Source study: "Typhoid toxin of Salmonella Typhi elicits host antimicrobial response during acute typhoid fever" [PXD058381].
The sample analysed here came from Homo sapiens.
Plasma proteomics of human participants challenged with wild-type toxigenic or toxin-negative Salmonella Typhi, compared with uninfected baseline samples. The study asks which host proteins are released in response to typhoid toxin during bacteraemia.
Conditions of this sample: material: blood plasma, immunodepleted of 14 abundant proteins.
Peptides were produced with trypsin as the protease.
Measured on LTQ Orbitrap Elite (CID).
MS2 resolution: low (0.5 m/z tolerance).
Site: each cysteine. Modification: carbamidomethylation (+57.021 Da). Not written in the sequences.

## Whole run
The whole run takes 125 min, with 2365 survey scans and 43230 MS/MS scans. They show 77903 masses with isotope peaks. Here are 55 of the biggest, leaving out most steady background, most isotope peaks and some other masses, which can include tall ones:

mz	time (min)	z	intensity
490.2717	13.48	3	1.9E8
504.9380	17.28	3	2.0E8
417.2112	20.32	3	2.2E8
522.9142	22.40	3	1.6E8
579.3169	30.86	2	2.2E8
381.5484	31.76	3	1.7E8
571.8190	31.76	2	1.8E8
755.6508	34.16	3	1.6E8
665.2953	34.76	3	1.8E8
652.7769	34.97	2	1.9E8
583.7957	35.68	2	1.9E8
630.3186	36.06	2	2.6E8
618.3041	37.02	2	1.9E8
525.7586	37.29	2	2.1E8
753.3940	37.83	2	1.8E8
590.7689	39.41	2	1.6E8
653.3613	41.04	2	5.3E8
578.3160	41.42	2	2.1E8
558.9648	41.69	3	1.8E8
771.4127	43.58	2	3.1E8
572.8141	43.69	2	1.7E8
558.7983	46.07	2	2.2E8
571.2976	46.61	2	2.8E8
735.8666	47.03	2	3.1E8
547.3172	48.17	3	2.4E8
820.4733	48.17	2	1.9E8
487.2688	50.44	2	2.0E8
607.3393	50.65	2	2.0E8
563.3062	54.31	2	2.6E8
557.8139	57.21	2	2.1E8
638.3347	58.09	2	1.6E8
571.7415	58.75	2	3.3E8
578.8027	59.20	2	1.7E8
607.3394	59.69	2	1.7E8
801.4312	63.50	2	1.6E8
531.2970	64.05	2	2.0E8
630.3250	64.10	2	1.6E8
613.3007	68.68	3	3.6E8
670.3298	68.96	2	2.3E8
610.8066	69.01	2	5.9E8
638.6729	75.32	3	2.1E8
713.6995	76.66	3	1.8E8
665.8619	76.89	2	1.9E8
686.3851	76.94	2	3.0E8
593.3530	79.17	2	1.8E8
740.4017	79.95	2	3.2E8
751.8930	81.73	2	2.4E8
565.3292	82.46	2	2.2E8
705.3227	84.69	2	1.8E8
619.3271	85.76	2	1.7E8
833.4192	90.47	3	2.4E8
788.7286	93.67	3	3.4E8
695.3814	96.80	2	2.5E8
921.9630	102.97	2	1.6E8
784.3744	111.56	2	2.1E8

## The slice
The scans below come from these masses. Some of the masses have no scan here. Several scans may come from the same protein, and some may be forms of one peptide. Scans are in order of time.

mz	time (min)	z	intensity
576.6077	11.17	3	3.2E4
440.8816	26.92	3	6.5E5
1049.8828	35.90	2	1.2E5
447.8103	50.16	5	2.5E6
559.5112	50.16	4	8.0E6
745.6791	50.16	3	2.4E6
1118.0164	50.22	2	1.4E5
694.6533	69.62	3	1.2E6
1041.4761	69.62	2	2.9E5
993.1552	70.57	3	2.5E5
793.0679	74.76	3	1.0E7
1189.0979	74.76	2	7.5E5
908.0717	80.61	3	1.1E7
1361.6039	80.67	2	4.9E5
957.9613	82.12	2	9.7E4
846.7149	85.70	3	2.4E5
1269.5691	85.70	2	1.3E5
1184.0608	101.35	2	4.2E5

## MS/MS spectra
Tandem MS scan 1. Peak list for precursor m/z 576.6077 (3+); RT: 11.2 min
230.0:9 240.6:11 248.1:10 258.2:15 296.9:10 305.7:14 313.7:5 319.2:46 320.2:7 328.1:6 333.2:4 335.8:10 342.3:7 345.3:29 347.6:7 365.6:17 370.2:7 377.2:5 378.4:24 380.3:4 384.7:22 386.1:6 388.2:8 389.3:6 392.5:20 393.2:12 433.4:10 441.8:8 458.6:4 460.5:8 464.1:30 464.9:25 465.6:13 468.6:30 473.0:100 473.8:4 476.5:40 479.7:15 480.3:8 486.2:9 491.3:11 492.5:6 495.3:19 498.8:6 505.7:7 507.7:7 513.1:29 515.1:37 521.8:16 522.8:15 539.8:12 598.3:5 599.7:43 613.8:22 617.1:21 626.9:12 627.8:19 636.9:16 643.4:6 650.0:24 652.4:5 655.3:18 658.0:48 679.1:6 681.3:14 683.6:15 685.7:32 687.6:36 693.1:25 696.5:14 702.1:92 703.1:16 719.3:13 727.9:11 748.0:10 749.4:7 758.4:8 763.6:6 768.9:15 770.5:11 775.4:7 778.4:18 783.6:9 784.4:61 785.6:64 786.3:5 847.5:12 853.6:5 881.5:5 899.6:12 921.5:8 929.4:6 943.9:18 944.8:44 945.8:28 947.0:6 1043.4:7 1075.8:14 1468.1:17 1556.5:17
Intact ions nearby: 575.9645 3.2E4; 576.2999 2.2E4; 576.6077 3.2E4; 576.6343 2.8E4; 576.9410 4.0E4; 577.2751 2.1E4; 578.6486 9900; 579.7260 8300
Explained peaks: y8++ = 473.0; b6 = 784.4; y8 = 944.8; y6 = 687.6; y3 = 345.3; y8 isotope = 945.8; b4 = 495.3; b5 = 655.3; b11-H2O++ = 683.6; y7 = 847.5; b10-H2O++ = 626.9; b12++ = 727.9; y4++ = 230.0; b7 = 881.5; a3 = 380.3; y4 = 458.6
Peptide matches:
1) RNHSCEPCQTLAVR - 99%

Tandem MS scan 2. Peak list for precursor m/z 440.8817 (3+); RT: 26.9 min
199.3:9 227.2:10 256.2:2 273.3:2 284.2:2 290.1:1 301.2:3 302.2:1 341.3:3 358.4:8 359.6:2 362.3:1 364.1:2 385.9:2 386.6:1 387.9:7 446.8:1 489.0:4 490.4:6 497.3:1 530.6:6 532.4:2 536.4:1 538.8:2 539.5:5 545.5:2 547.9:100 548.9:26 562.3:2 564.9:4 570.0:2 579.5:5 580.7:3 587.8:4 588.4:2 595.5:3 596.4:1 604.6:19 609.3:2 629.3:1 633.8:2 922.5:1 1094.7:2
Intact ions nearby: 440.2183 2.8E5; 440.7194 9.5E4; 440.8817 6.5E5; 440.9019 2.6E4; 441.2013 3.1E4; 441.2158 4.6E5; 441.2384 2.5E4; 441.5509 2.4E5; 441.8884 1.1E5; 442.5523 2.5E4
Explained peaks: none
Peptide matches: no peptide assigned

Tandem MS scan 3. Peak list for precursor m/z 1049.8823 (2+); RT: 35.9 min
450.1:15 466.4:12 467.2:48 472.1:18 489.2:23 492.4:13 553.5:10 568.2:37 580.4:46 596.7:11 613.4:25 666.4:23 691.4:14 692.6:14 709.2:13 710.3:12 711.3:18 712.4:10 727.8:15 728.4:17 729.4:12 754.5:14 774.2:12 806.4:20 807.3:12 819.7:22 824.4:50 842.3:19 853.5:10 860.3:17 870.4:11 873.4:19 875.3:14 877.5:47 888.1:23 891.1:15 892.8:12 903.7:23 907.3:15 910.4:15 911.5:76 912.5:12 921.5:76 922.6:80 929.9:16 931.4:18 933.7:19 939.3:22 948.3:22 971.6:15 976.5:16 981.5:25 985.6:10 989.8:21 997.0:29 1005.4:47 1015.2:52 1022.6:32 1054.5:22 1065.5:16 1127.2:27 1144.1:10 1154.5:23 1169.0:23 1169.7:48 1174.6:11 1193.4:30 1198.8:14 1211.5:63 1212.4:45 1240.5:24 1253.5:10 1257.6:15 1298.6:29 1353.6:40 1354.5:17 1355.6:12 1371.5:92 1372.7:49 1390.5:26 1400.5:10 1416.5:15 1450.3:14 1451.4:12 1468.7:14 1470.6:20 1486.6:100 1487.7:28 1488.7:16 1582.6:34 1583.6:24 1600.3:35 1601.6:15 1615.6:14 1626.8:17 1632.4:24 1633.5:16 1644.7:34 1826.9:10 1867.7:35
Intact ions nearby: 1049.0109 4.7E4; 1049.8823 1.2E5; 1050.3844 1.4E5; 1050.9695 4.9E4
Explained peaks: y12 = 1486.6; y11 = 1371.5; y7 = 911.5; y10 = 1211.5; y6 = 824.4; y3 = 467.2; y4 = 580.4; y10 isotope = 1212.4; y16 = 1867.7; y12 isotope = 1487.7; b13 = 1390.5; b6 = 613.4; y9 = 1154.5; y6-H2O = 806.4; b7-NH3 = 711.3; b7 = 728.4; a8 = 860.3; b15-NH3 = 1615.6; y5 = 709.2; y7 isotope = 912.5; b8-H2O = 870.4; b7-NH3 isotope = 712.4
Peptide matches:
1) ACD(-h2o)GINDCGDQSDELCCK - 75%
2) ACDGIND(-h2o)CGDQSDELCCK - 10%
3) none of these - 15%
These differ only in where the modification sits.

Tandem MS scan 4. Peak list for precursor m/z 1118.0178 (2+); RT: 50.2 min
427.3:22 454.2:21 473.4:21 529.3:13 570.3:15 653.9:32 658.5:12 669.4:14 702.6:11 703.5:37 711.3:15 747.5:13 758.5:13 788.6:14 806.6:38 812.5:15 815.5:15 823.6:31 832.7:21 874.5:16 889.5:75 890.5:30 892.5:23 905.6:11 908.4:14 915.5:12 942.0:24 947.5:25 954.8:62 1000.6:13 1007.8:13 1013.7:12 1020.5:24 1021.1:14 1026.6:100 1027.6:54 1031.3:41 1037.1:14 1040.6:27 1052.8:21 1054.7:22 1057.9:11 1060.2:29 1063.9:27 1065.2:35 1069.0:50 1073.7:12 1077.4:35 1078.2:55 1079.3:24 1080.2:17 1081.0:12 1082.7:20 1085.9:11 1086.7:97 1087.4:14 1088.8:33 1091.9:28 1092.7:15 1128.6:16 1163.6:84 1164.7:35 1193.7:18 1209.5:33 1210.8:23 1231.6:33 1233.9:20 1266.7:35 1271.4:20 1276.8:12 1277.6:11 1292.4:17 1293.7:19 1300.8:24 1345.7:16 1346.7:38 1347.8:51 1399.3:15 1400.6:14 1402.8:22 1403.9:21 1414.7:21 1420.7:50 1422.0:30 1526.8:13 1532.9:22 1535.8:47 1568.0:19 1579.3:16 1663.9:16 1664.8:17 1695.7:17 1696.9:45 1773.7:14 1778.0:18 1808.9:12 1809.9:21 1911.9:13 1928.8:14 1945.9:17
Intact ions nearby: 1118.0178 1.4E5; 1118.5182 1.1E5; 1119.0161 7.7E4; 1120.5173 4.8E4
Explained peaks: y7 = 1026.6; y8 = 1163.6; y6 = 889.5; y14++ = 954.8; y7 isotope = 1027.6; y10 = 1420.7; y11 = 1535.8; b16++ = 1031.3; b11 = 1346.7; y5 = 703.5; y8 isotope = 1164.7; b10 = 1209.5; y6 isotope = 890.5; y3 = 427.3; b12 = 1532.9; y12++ = 832.7; b15 = 1945.9; b13 = 1695.7; y12 isotope = 1664.8; y12 = 1663.9; b7 = 815.5; b14 = 1808.9
Peptide matches:
1) VPMMLQDQEHHWYLHDR - 99%

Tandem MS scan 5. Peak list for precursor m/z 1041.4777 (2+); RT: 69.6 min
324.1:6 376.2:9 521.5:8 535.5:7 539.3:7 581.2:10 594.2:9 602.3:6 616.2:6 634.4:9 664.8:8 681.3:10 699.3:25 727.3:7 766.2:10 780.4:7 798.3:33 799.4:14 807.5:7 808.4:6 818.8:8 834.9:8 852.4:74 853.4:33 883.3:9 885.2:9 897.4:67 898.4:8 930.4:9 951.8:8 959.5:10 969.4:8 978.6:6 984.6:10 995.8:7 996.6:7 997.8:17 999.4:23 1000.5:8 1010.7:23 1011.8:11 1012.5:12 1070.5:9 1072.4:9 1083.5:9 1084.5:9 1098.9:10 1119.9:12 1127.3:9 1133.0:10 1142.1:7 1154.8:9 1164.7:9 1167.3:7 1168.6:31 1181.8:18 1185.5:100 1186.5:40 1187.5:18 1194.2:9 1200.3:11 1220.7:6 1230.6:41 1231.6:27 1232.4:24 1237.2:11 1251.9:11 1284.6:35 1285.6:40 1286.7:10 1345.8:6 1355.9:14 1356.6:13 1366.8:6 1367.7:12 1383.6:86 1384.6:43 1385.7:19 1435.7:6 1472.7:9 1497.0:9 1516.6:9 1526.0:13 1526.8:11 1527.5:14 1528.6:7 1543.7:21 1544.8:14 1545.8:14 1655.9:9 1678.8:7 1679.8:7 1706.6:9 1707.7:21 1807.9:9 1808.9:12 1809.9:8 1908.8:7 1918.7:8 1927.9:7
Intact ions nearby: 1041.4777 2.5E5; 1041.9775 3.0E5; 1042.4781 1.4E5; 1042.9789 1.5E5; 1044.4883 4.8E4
Explained peaks: b10 = 1185.5; b12 = 1383.6; b7 = 852.4; y7 = 897.4; b12 isotope = 1384.6; y10 = 1230.6; b10 isotope = 1186.5; b11 = 1284.6; y6 = 798.3; b7 isotope = 853.4; y10 isotope = 1231.6; y5 = 699.3; b8 = 999.4; b13 = 1543.7; b13 isotope = 1544.8; y6 isotope = 799.4; y8 = 1012.5; b15 isotope = 1808.9; a5 = 581.2; y5-H2O = 681.3; y9 = 1083.5; b14 = 1706.6; y3 = 376.2; b15 = 1807.9; b9 = 1070.5; y7 isotope = 898.4; b8 isotope = 1000.5; y13++ = 818.8; y4 = 539.3; y16-NH3 = 1908.8; a14 = 1678.8; y6-H2O = 780.4
Peptide matches:
1) RTMGYQDFADVVCYTQK - 99%

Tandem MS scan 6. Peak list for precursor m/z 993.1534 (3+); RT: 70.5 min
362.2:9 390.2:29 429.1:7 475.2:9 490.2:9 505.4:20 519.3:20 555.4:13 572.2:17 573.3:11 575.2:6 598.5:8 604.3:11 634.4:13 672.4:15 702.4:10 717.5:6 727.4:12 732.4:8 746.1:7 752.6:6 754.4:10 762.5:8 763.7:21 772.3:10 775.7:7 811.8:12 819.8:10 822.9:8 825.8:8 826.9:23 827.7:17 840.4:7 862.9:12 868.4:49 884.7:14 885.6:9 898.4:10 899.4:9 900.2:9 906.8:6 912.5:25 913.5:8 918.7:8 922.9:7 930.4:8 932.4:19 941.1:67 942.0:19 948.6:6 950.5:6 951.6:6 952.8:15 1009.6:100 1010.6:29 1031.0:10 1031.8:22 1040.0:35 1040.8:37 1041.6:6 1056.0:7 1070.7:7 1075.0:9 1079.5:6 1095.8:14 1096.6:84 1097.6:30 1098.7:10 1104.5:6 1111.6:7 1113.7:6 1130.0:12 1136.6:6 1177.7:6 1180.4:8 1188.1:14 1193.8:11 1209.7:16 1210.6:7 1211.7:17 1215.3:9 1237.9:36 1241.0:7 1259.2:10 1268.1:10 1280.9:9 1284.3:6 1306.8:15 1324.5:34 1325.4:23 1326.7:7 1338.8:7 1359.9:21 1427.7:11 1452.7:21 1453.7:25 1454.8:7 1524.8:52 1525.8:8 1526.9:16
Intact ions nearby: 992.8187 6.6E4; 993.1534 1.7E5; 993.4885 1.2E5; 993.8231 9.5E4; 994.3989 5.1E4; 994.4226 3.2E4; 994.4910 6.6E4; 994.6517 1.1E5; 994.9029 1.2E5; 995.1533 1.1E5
Explained peaks: none
Peptide matches: unassigned

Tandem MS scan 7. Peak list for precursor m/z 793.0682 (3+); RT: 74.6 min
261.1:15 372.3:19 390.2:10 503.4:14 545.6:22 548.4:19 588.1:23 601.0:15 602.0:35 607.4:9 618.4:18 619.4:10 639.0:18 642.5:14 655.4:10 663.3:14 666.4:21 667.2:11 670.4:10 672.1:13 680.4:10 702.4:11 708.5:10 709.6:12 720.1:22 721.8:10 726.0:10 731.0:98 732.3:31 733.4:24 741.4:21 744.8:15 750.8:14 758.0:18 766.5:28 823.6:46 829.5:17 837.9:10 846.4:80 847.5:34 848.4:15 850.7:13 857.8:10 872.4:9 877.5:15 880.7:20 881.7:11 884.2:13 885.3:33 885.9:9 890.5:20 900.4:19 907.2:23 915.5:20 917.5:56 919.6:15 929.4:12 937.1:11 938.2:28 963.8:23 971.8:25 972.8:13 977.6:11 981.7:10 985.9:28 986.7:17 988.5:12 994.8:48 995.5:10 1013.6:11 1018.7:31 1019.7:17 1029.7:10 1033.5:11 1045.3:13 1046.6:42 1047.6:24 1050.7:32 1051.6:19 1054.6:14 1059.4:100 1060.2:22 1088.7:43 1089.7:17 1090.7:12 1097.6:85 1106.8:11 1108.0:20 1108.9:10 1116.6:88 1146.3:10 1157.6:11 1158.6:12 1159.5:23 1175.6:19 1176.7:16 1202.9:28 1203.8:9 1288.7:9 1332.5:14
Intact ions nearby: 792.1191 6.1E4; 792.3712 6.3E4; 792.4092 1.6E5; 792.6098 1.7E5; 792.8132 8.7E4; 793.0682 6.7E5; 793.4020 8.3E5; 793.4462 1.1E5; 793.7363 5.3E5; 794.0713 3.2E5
Explained peaks: b19++ = 1059.4; b13++ = 731.0; y7 = 846.4; y8 = 917.5; b18++ = 994.8; b15++ = 823.6; y9 = 1046.6; b11++ = 602.0; y7 isotope = 847.5; y6 = 732.3; b9 = 1018.7; b17++ = 938.2; b14++ = 766.5; b11 = 1202.9; y9 isotope = 1047.6; b10++ = 545.6; b12++ = 666.4; y16++ = 915.5; b8 = 890.5; b16++ = 880.7; y10 = 1175.6; b5 = 548.4; y3-H2O = 372.3; y5 = 618.4; b9 isotope = 1019.7; y7-NH3 = 829.5; y10 isotope = 1176.7; y2 = 261.1; y13++ = 744.8; b6 = 663.3; y4 = 503.4; y12++ = 680.4; y3 = 390.2; y5 isotope = 619.4; b11 isotope = 1203.8; y11 = 1288.7
Peptide matches:
1) LASYLDKVQALEEANNDLENK - 99%

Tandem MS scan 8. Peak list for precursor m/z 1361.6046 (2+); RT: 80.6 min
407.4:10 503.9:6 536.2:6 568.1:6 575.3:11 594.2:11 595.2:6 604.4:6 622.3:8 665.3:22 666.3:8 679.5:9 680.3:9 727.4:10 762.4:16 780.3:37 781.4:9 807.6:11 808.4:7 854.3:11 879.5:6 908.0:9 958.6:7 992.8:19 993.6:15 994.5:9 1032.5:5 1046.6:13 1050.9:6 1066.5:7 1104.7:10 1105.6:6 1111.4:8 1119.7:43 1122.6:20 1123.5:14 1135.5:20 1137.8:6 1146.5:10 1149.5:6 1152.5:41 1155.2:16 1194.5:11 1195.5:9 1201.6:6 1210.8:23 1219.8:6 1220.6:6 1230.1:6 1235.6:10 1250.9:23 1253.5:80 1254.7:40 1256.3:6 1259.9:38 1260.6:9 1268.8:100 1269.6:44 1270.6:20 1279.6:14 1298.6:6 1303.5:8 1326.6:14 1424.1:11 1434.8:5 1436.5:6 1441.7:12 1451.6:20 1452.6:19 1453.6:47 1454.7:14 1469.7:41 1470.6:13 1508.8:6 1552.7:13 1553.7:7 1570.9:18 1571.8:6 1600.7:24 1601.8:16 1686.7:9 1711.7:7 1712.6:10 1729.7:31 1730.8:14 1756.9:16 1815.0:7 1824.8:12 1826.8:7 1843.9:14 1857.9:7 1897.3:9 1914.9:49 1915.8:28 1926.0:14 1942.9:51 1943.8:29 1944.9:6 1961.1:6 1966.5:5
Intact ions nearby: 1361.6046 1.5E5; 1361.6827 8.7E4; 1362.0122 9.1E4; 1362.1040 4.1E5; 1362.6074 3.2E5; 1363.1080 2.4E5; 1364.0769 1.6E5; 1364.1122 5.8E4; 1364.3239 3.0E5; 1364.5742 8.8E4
Explained peaks: y22++ = 1268.8; y10 = 1253.5; b18 = 1942.9; y16 = 1914.9; y12 = 1453.6; y19++ = 1119.7; b14 = 1469.7; y9 = 1152.5; y10 isotope = 1254.7; y6 = 780.3; y14 = 1729.7; b18 isotope = 1943.8; y16 isotope = 1915.8; y13 = 1600.7; y5 = 665.3; y9-NH3 = 1135.5; b11 = 1122.6; y20++ = 1155.2; y6-H2O = 762.4; y13 isotope = 1601.8; b11 isotope = 1123.5; b17 = 1843.9; y12 isotope = 1454.7; b18-NH3 = 1926.0; b15-H2O = 1552.7; b14 isotope = 1470.6; a14 = 1441.7; y12++ = 727.4; y10-H2O = 1235.6; y6 isotope = 781.4; y5 isotope = 666.3; b6 = 622.3; y15 = 1857.9; y14-H2O = 1711.7; b17-NH3 = 1826.8; b8 = 808.4; y4 = 536.2; y7 = 879.5; b6-H2O = 604.4
Peptide matches:
1) ADVQAHGEGQEFSITCLVDEEEMK - 99%

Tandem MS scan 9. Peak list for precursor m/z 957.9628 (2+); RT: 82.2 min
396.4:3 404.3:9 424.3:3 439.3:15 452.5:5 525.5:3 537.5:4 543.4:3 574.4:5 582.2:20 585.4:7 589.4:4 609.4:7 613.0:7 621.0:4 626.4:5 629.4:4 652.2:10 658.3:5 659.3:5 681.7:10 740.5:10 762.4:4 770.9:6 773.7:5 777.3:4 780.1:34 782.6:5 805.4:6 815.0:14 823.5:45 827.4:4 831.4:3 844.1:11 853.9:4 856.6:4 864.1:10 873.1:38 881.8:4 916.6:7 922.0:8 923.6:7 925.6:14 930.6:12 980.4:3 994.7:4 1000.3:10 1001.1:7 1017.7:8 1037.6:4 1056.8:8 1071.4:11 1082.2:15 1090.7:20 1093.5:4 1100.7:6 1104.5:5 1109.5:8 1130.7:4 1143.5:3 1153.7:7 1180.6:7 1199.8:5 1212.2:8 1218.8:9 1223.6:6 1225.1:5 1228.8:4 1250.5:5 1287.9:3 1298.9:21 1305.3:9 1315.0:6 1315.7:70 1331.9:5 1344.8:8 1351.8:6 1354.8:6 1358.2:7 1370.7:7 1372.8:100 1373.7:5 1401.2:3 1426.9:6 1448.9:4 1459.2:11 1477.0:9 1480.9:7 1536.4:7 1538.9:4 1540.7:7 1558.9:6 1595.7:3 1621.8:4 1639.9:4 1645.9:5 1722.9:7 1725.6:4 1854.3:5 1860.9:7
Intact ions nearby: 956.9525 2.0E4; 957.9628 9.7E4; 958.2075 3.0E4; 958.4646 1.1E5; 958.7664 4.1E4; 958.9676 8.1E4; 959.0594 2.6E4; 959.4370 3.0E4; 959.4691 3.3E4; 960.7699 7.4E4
Explained peaks: y12 = 1372.8; y11 = 1315.7; y14++ = 823.5; y15++ = 873.1; y13++ = 780.1; b6-H2O = 582.2; y9 = 1090.7; y3 = 439.3; y8 = 930.6; y15-H2O++ = 864.1; y10 = 1218.8; b14 = 1477.0; b16-H2O = 1722.9; y5 = 609.4; y12-H2O = 1354.8; y13 = 1558.9; y14 = 1645.9; y12 isotope = 1373.7; b15-H2O = 1621.8; y7-NH3 = 856.6; b15 = 1639.9; b5 = 543.4; b5-H2O = 525.5
Peptide matches:
1) GLVSWGPQCGTYGLYTR - 99%

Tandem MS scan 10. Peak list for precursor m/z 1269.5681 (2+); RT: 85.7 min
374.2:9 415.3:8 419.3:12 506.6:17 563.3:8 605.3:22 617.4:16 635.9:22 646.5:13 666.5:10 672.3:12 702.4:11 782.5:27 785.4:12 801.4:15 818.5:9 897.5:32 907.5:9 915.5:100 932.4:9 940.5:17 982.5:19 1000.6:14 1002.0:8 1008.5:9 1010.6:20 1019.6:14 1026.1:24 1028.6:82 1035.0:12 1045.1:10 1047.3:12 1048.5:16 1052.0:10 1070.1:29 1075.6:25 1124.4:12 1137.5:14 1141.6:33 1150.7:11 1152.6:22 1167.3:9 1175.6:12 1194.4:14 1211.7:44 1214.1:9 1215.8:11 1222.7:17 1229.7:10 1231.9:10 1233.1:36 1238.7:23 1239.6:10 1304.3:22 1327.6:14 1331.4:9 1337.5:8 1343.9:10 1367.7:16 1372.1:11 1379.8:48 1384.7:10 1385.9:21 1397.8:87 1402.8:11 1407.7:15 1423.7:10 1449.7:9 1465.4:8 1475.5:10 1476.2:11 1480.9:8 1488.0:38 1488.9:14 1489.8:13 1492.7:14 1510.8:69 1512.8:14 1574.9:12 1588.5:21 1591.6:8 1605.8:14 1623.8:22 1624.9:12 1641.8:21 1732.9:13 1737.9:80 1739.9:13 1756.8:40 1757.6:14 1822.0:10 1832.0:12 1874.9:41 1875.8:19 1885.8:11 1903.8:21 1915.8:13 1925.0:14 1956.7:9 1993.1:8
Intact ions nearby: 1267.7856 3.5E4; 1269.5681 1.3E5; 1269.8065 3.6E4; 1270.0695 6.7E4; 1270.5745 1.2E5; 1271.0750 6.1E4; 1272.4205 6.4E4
Explained peaks: b7 = 915.5; y14 = 1397.8; b8 = 1028.6; y17 = 1737.9; y15 = 1510.8; y12 = 1211.7; y18 = 1874.9; b15 = 1756.8; b9 = 1141.6; y9 = 897.5; y20++ = 1070.1; y8 = 782.5; y16 = 1623.8; b16 = 1903.8; b14 = 1641.8; b8-H2O = 1010.6; y18 isotope = 1875.8; b12-NH3 = 1367.7; y7-H2O = 617.4; b6 = 801.4; y16-H2O = 1605.8; y15-H2O = 1492.7; a8 = 1000.6; b13 = 1512.8; y19++ = 1019.6; b11 = 1327.6; b15 isotope = 1757.6; y11-NH3 = 1137.5; b15-NH3 = 1739.9; y5 = 419.3; y16 isotope = 1624.9; b12 = 1384.7; y10-H2O = 1008.5
Peptide matches:
1) (fo)-EIETYHNLLEGGQEDFESSGAGK - 90%

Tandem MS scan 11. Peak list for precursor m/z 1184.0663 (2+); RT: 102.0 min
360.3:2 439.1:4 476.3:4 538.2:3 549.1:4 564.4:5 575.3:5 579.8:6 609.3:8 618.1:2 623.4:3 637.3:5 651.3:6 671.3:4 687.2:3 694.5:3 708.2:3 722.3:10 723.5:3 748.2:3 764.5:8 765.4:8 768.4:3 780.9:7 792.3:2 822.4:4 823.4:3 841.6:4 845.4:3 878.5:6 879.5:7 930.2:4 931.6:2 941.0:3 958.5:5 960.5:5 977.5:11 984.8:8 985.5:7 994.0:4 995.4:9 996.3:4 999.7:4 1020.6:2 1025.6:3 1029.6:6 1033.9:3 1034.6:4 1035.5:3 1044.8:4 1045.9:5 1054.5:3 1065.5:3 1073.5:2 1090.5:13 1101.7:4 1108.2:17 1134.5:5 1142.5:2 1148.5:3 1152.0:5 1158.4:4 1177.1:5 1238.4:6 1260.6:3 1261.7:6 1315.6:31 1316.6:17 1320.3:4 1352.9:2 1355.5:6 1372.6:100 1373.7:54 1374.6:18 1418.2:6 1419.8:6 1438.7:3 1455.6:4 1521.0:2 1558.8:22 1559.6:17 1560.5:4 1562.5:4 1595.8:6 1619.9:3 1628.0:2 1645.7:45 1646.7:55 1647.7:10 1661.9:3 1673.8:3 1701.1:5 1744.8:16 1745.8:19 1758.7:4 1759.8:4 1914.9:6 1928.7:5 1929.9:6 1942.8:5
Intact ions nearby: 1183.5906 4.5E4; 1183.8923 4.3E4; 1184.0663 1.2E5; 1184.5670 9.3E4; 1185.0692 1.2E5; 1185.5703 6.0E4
Relative to scan 9, the neutral mass is about 452.21 Da heavier. The peaks in common include that scan's y3, y5, y9, y11, y12, y13 and y14. Shifted by that mass: scan 9's b5 to 995.4 (b9 here).
Explained peaks: y12 = 1372.6; y14 isotope = 1646.7; y12 isotope = 1373.7; y14 = 1645.7; y11 = 1315.6; y13 = 1558.8; y15 isotope = 1745.8; y11 isotope = 1316.6; y13 isotope = 1559.6; y15 = 1744.8; y9 = 1090.5; b9-H2O = 977.5; b7 = 722.3; b9 = 995.4; y5 = 609.3; b15 = 1595.8; y17 = 1914.9; y12-NH3 = 1355.5; b9 isotope = 996.3; b16 isotope = 1759.8; y3 = 439.1; b16 = 1758.7; b12-NH3 = 1260.6; a7 = 694.5; b6 = 623.4; y9-NH3 = 1073.5
Peptide matches:
1) FYAAGLVSWGPQCGTYGLYTR - 99%

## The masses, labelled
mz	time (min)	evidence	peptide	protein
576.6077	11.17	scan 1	RNHSCEPCQTLAVR	F12
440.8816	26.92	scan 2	unknown	-
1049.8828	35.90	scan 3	ACD(-h2o)GINDCGDQSDELCCK (site uncertain)	CFI
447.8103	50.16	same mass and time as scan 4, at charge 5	VPMMLQDQEHHWYLHDR	SERPINA4
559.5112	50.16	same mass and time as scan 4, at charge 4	VPMMLQDQEHHWYLHDR	SERPINA4
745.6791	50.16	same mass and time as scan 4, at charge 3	VPMMLQDQEHHWYLHDR	SERPINA4
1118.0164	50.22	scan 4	VPMMLQDQEHHWYLHDR	SERPINA4
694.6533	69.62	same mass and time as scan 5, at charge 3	RTMGYQDFADVVCYTQK	CFI
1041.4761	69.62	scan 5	RTMGYQDFADVVCYTQK	CFI
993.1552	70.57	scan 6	unknown	-
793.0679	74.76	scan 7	LASYLDKVQALEEANNDLENK	KRT9 (or a close relative), a contaminant
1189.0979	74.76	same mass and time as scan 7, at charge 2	LASYLDKVQALEEANNDLENK	KRT9 (or a close relative), a contaminant
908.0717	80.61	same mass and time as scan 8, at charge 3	ADVQAHGEGQEFSITCLVDEEEMK	ITIH1
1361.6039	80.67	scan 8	ADVQAHGEGQEFSITCLVDEEEMK	ITIH1
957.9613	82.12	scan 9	GLVSWGPQCGTYGLYTR	C1S
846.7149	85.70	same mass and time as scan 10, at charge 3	(fo)-EIETYHNLLEGGQEDFESSGAGK	KRT9 (or a close relative), a contaminant
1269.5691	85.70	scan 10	(fo)-EIETYHNLLEGGQEDFESSGAGK	KRT9 (or a close relative), a contaminant
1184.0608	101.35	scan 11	FYAAGLVSWGPQCGTYGLYTR	C1S

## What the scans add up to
- Scans 3 and 5: 2 peptides of Complement factor I (CFI, P05156). These scans cover residues 202-218 and 240-257 of its 583 residues.
- Scans 7 and 10: 2 peptides of Keratin, type I cytoskeletal 9 (KRT9, P35527), a common contaminant. These scans cover residues 164-184 and 450-472 of its 623 residues.
- Scans 9 and 11: 2 peptides of Complement C1s subcomponent (C1S, P09871). These scans cover residues 647-667 of its 688 residues.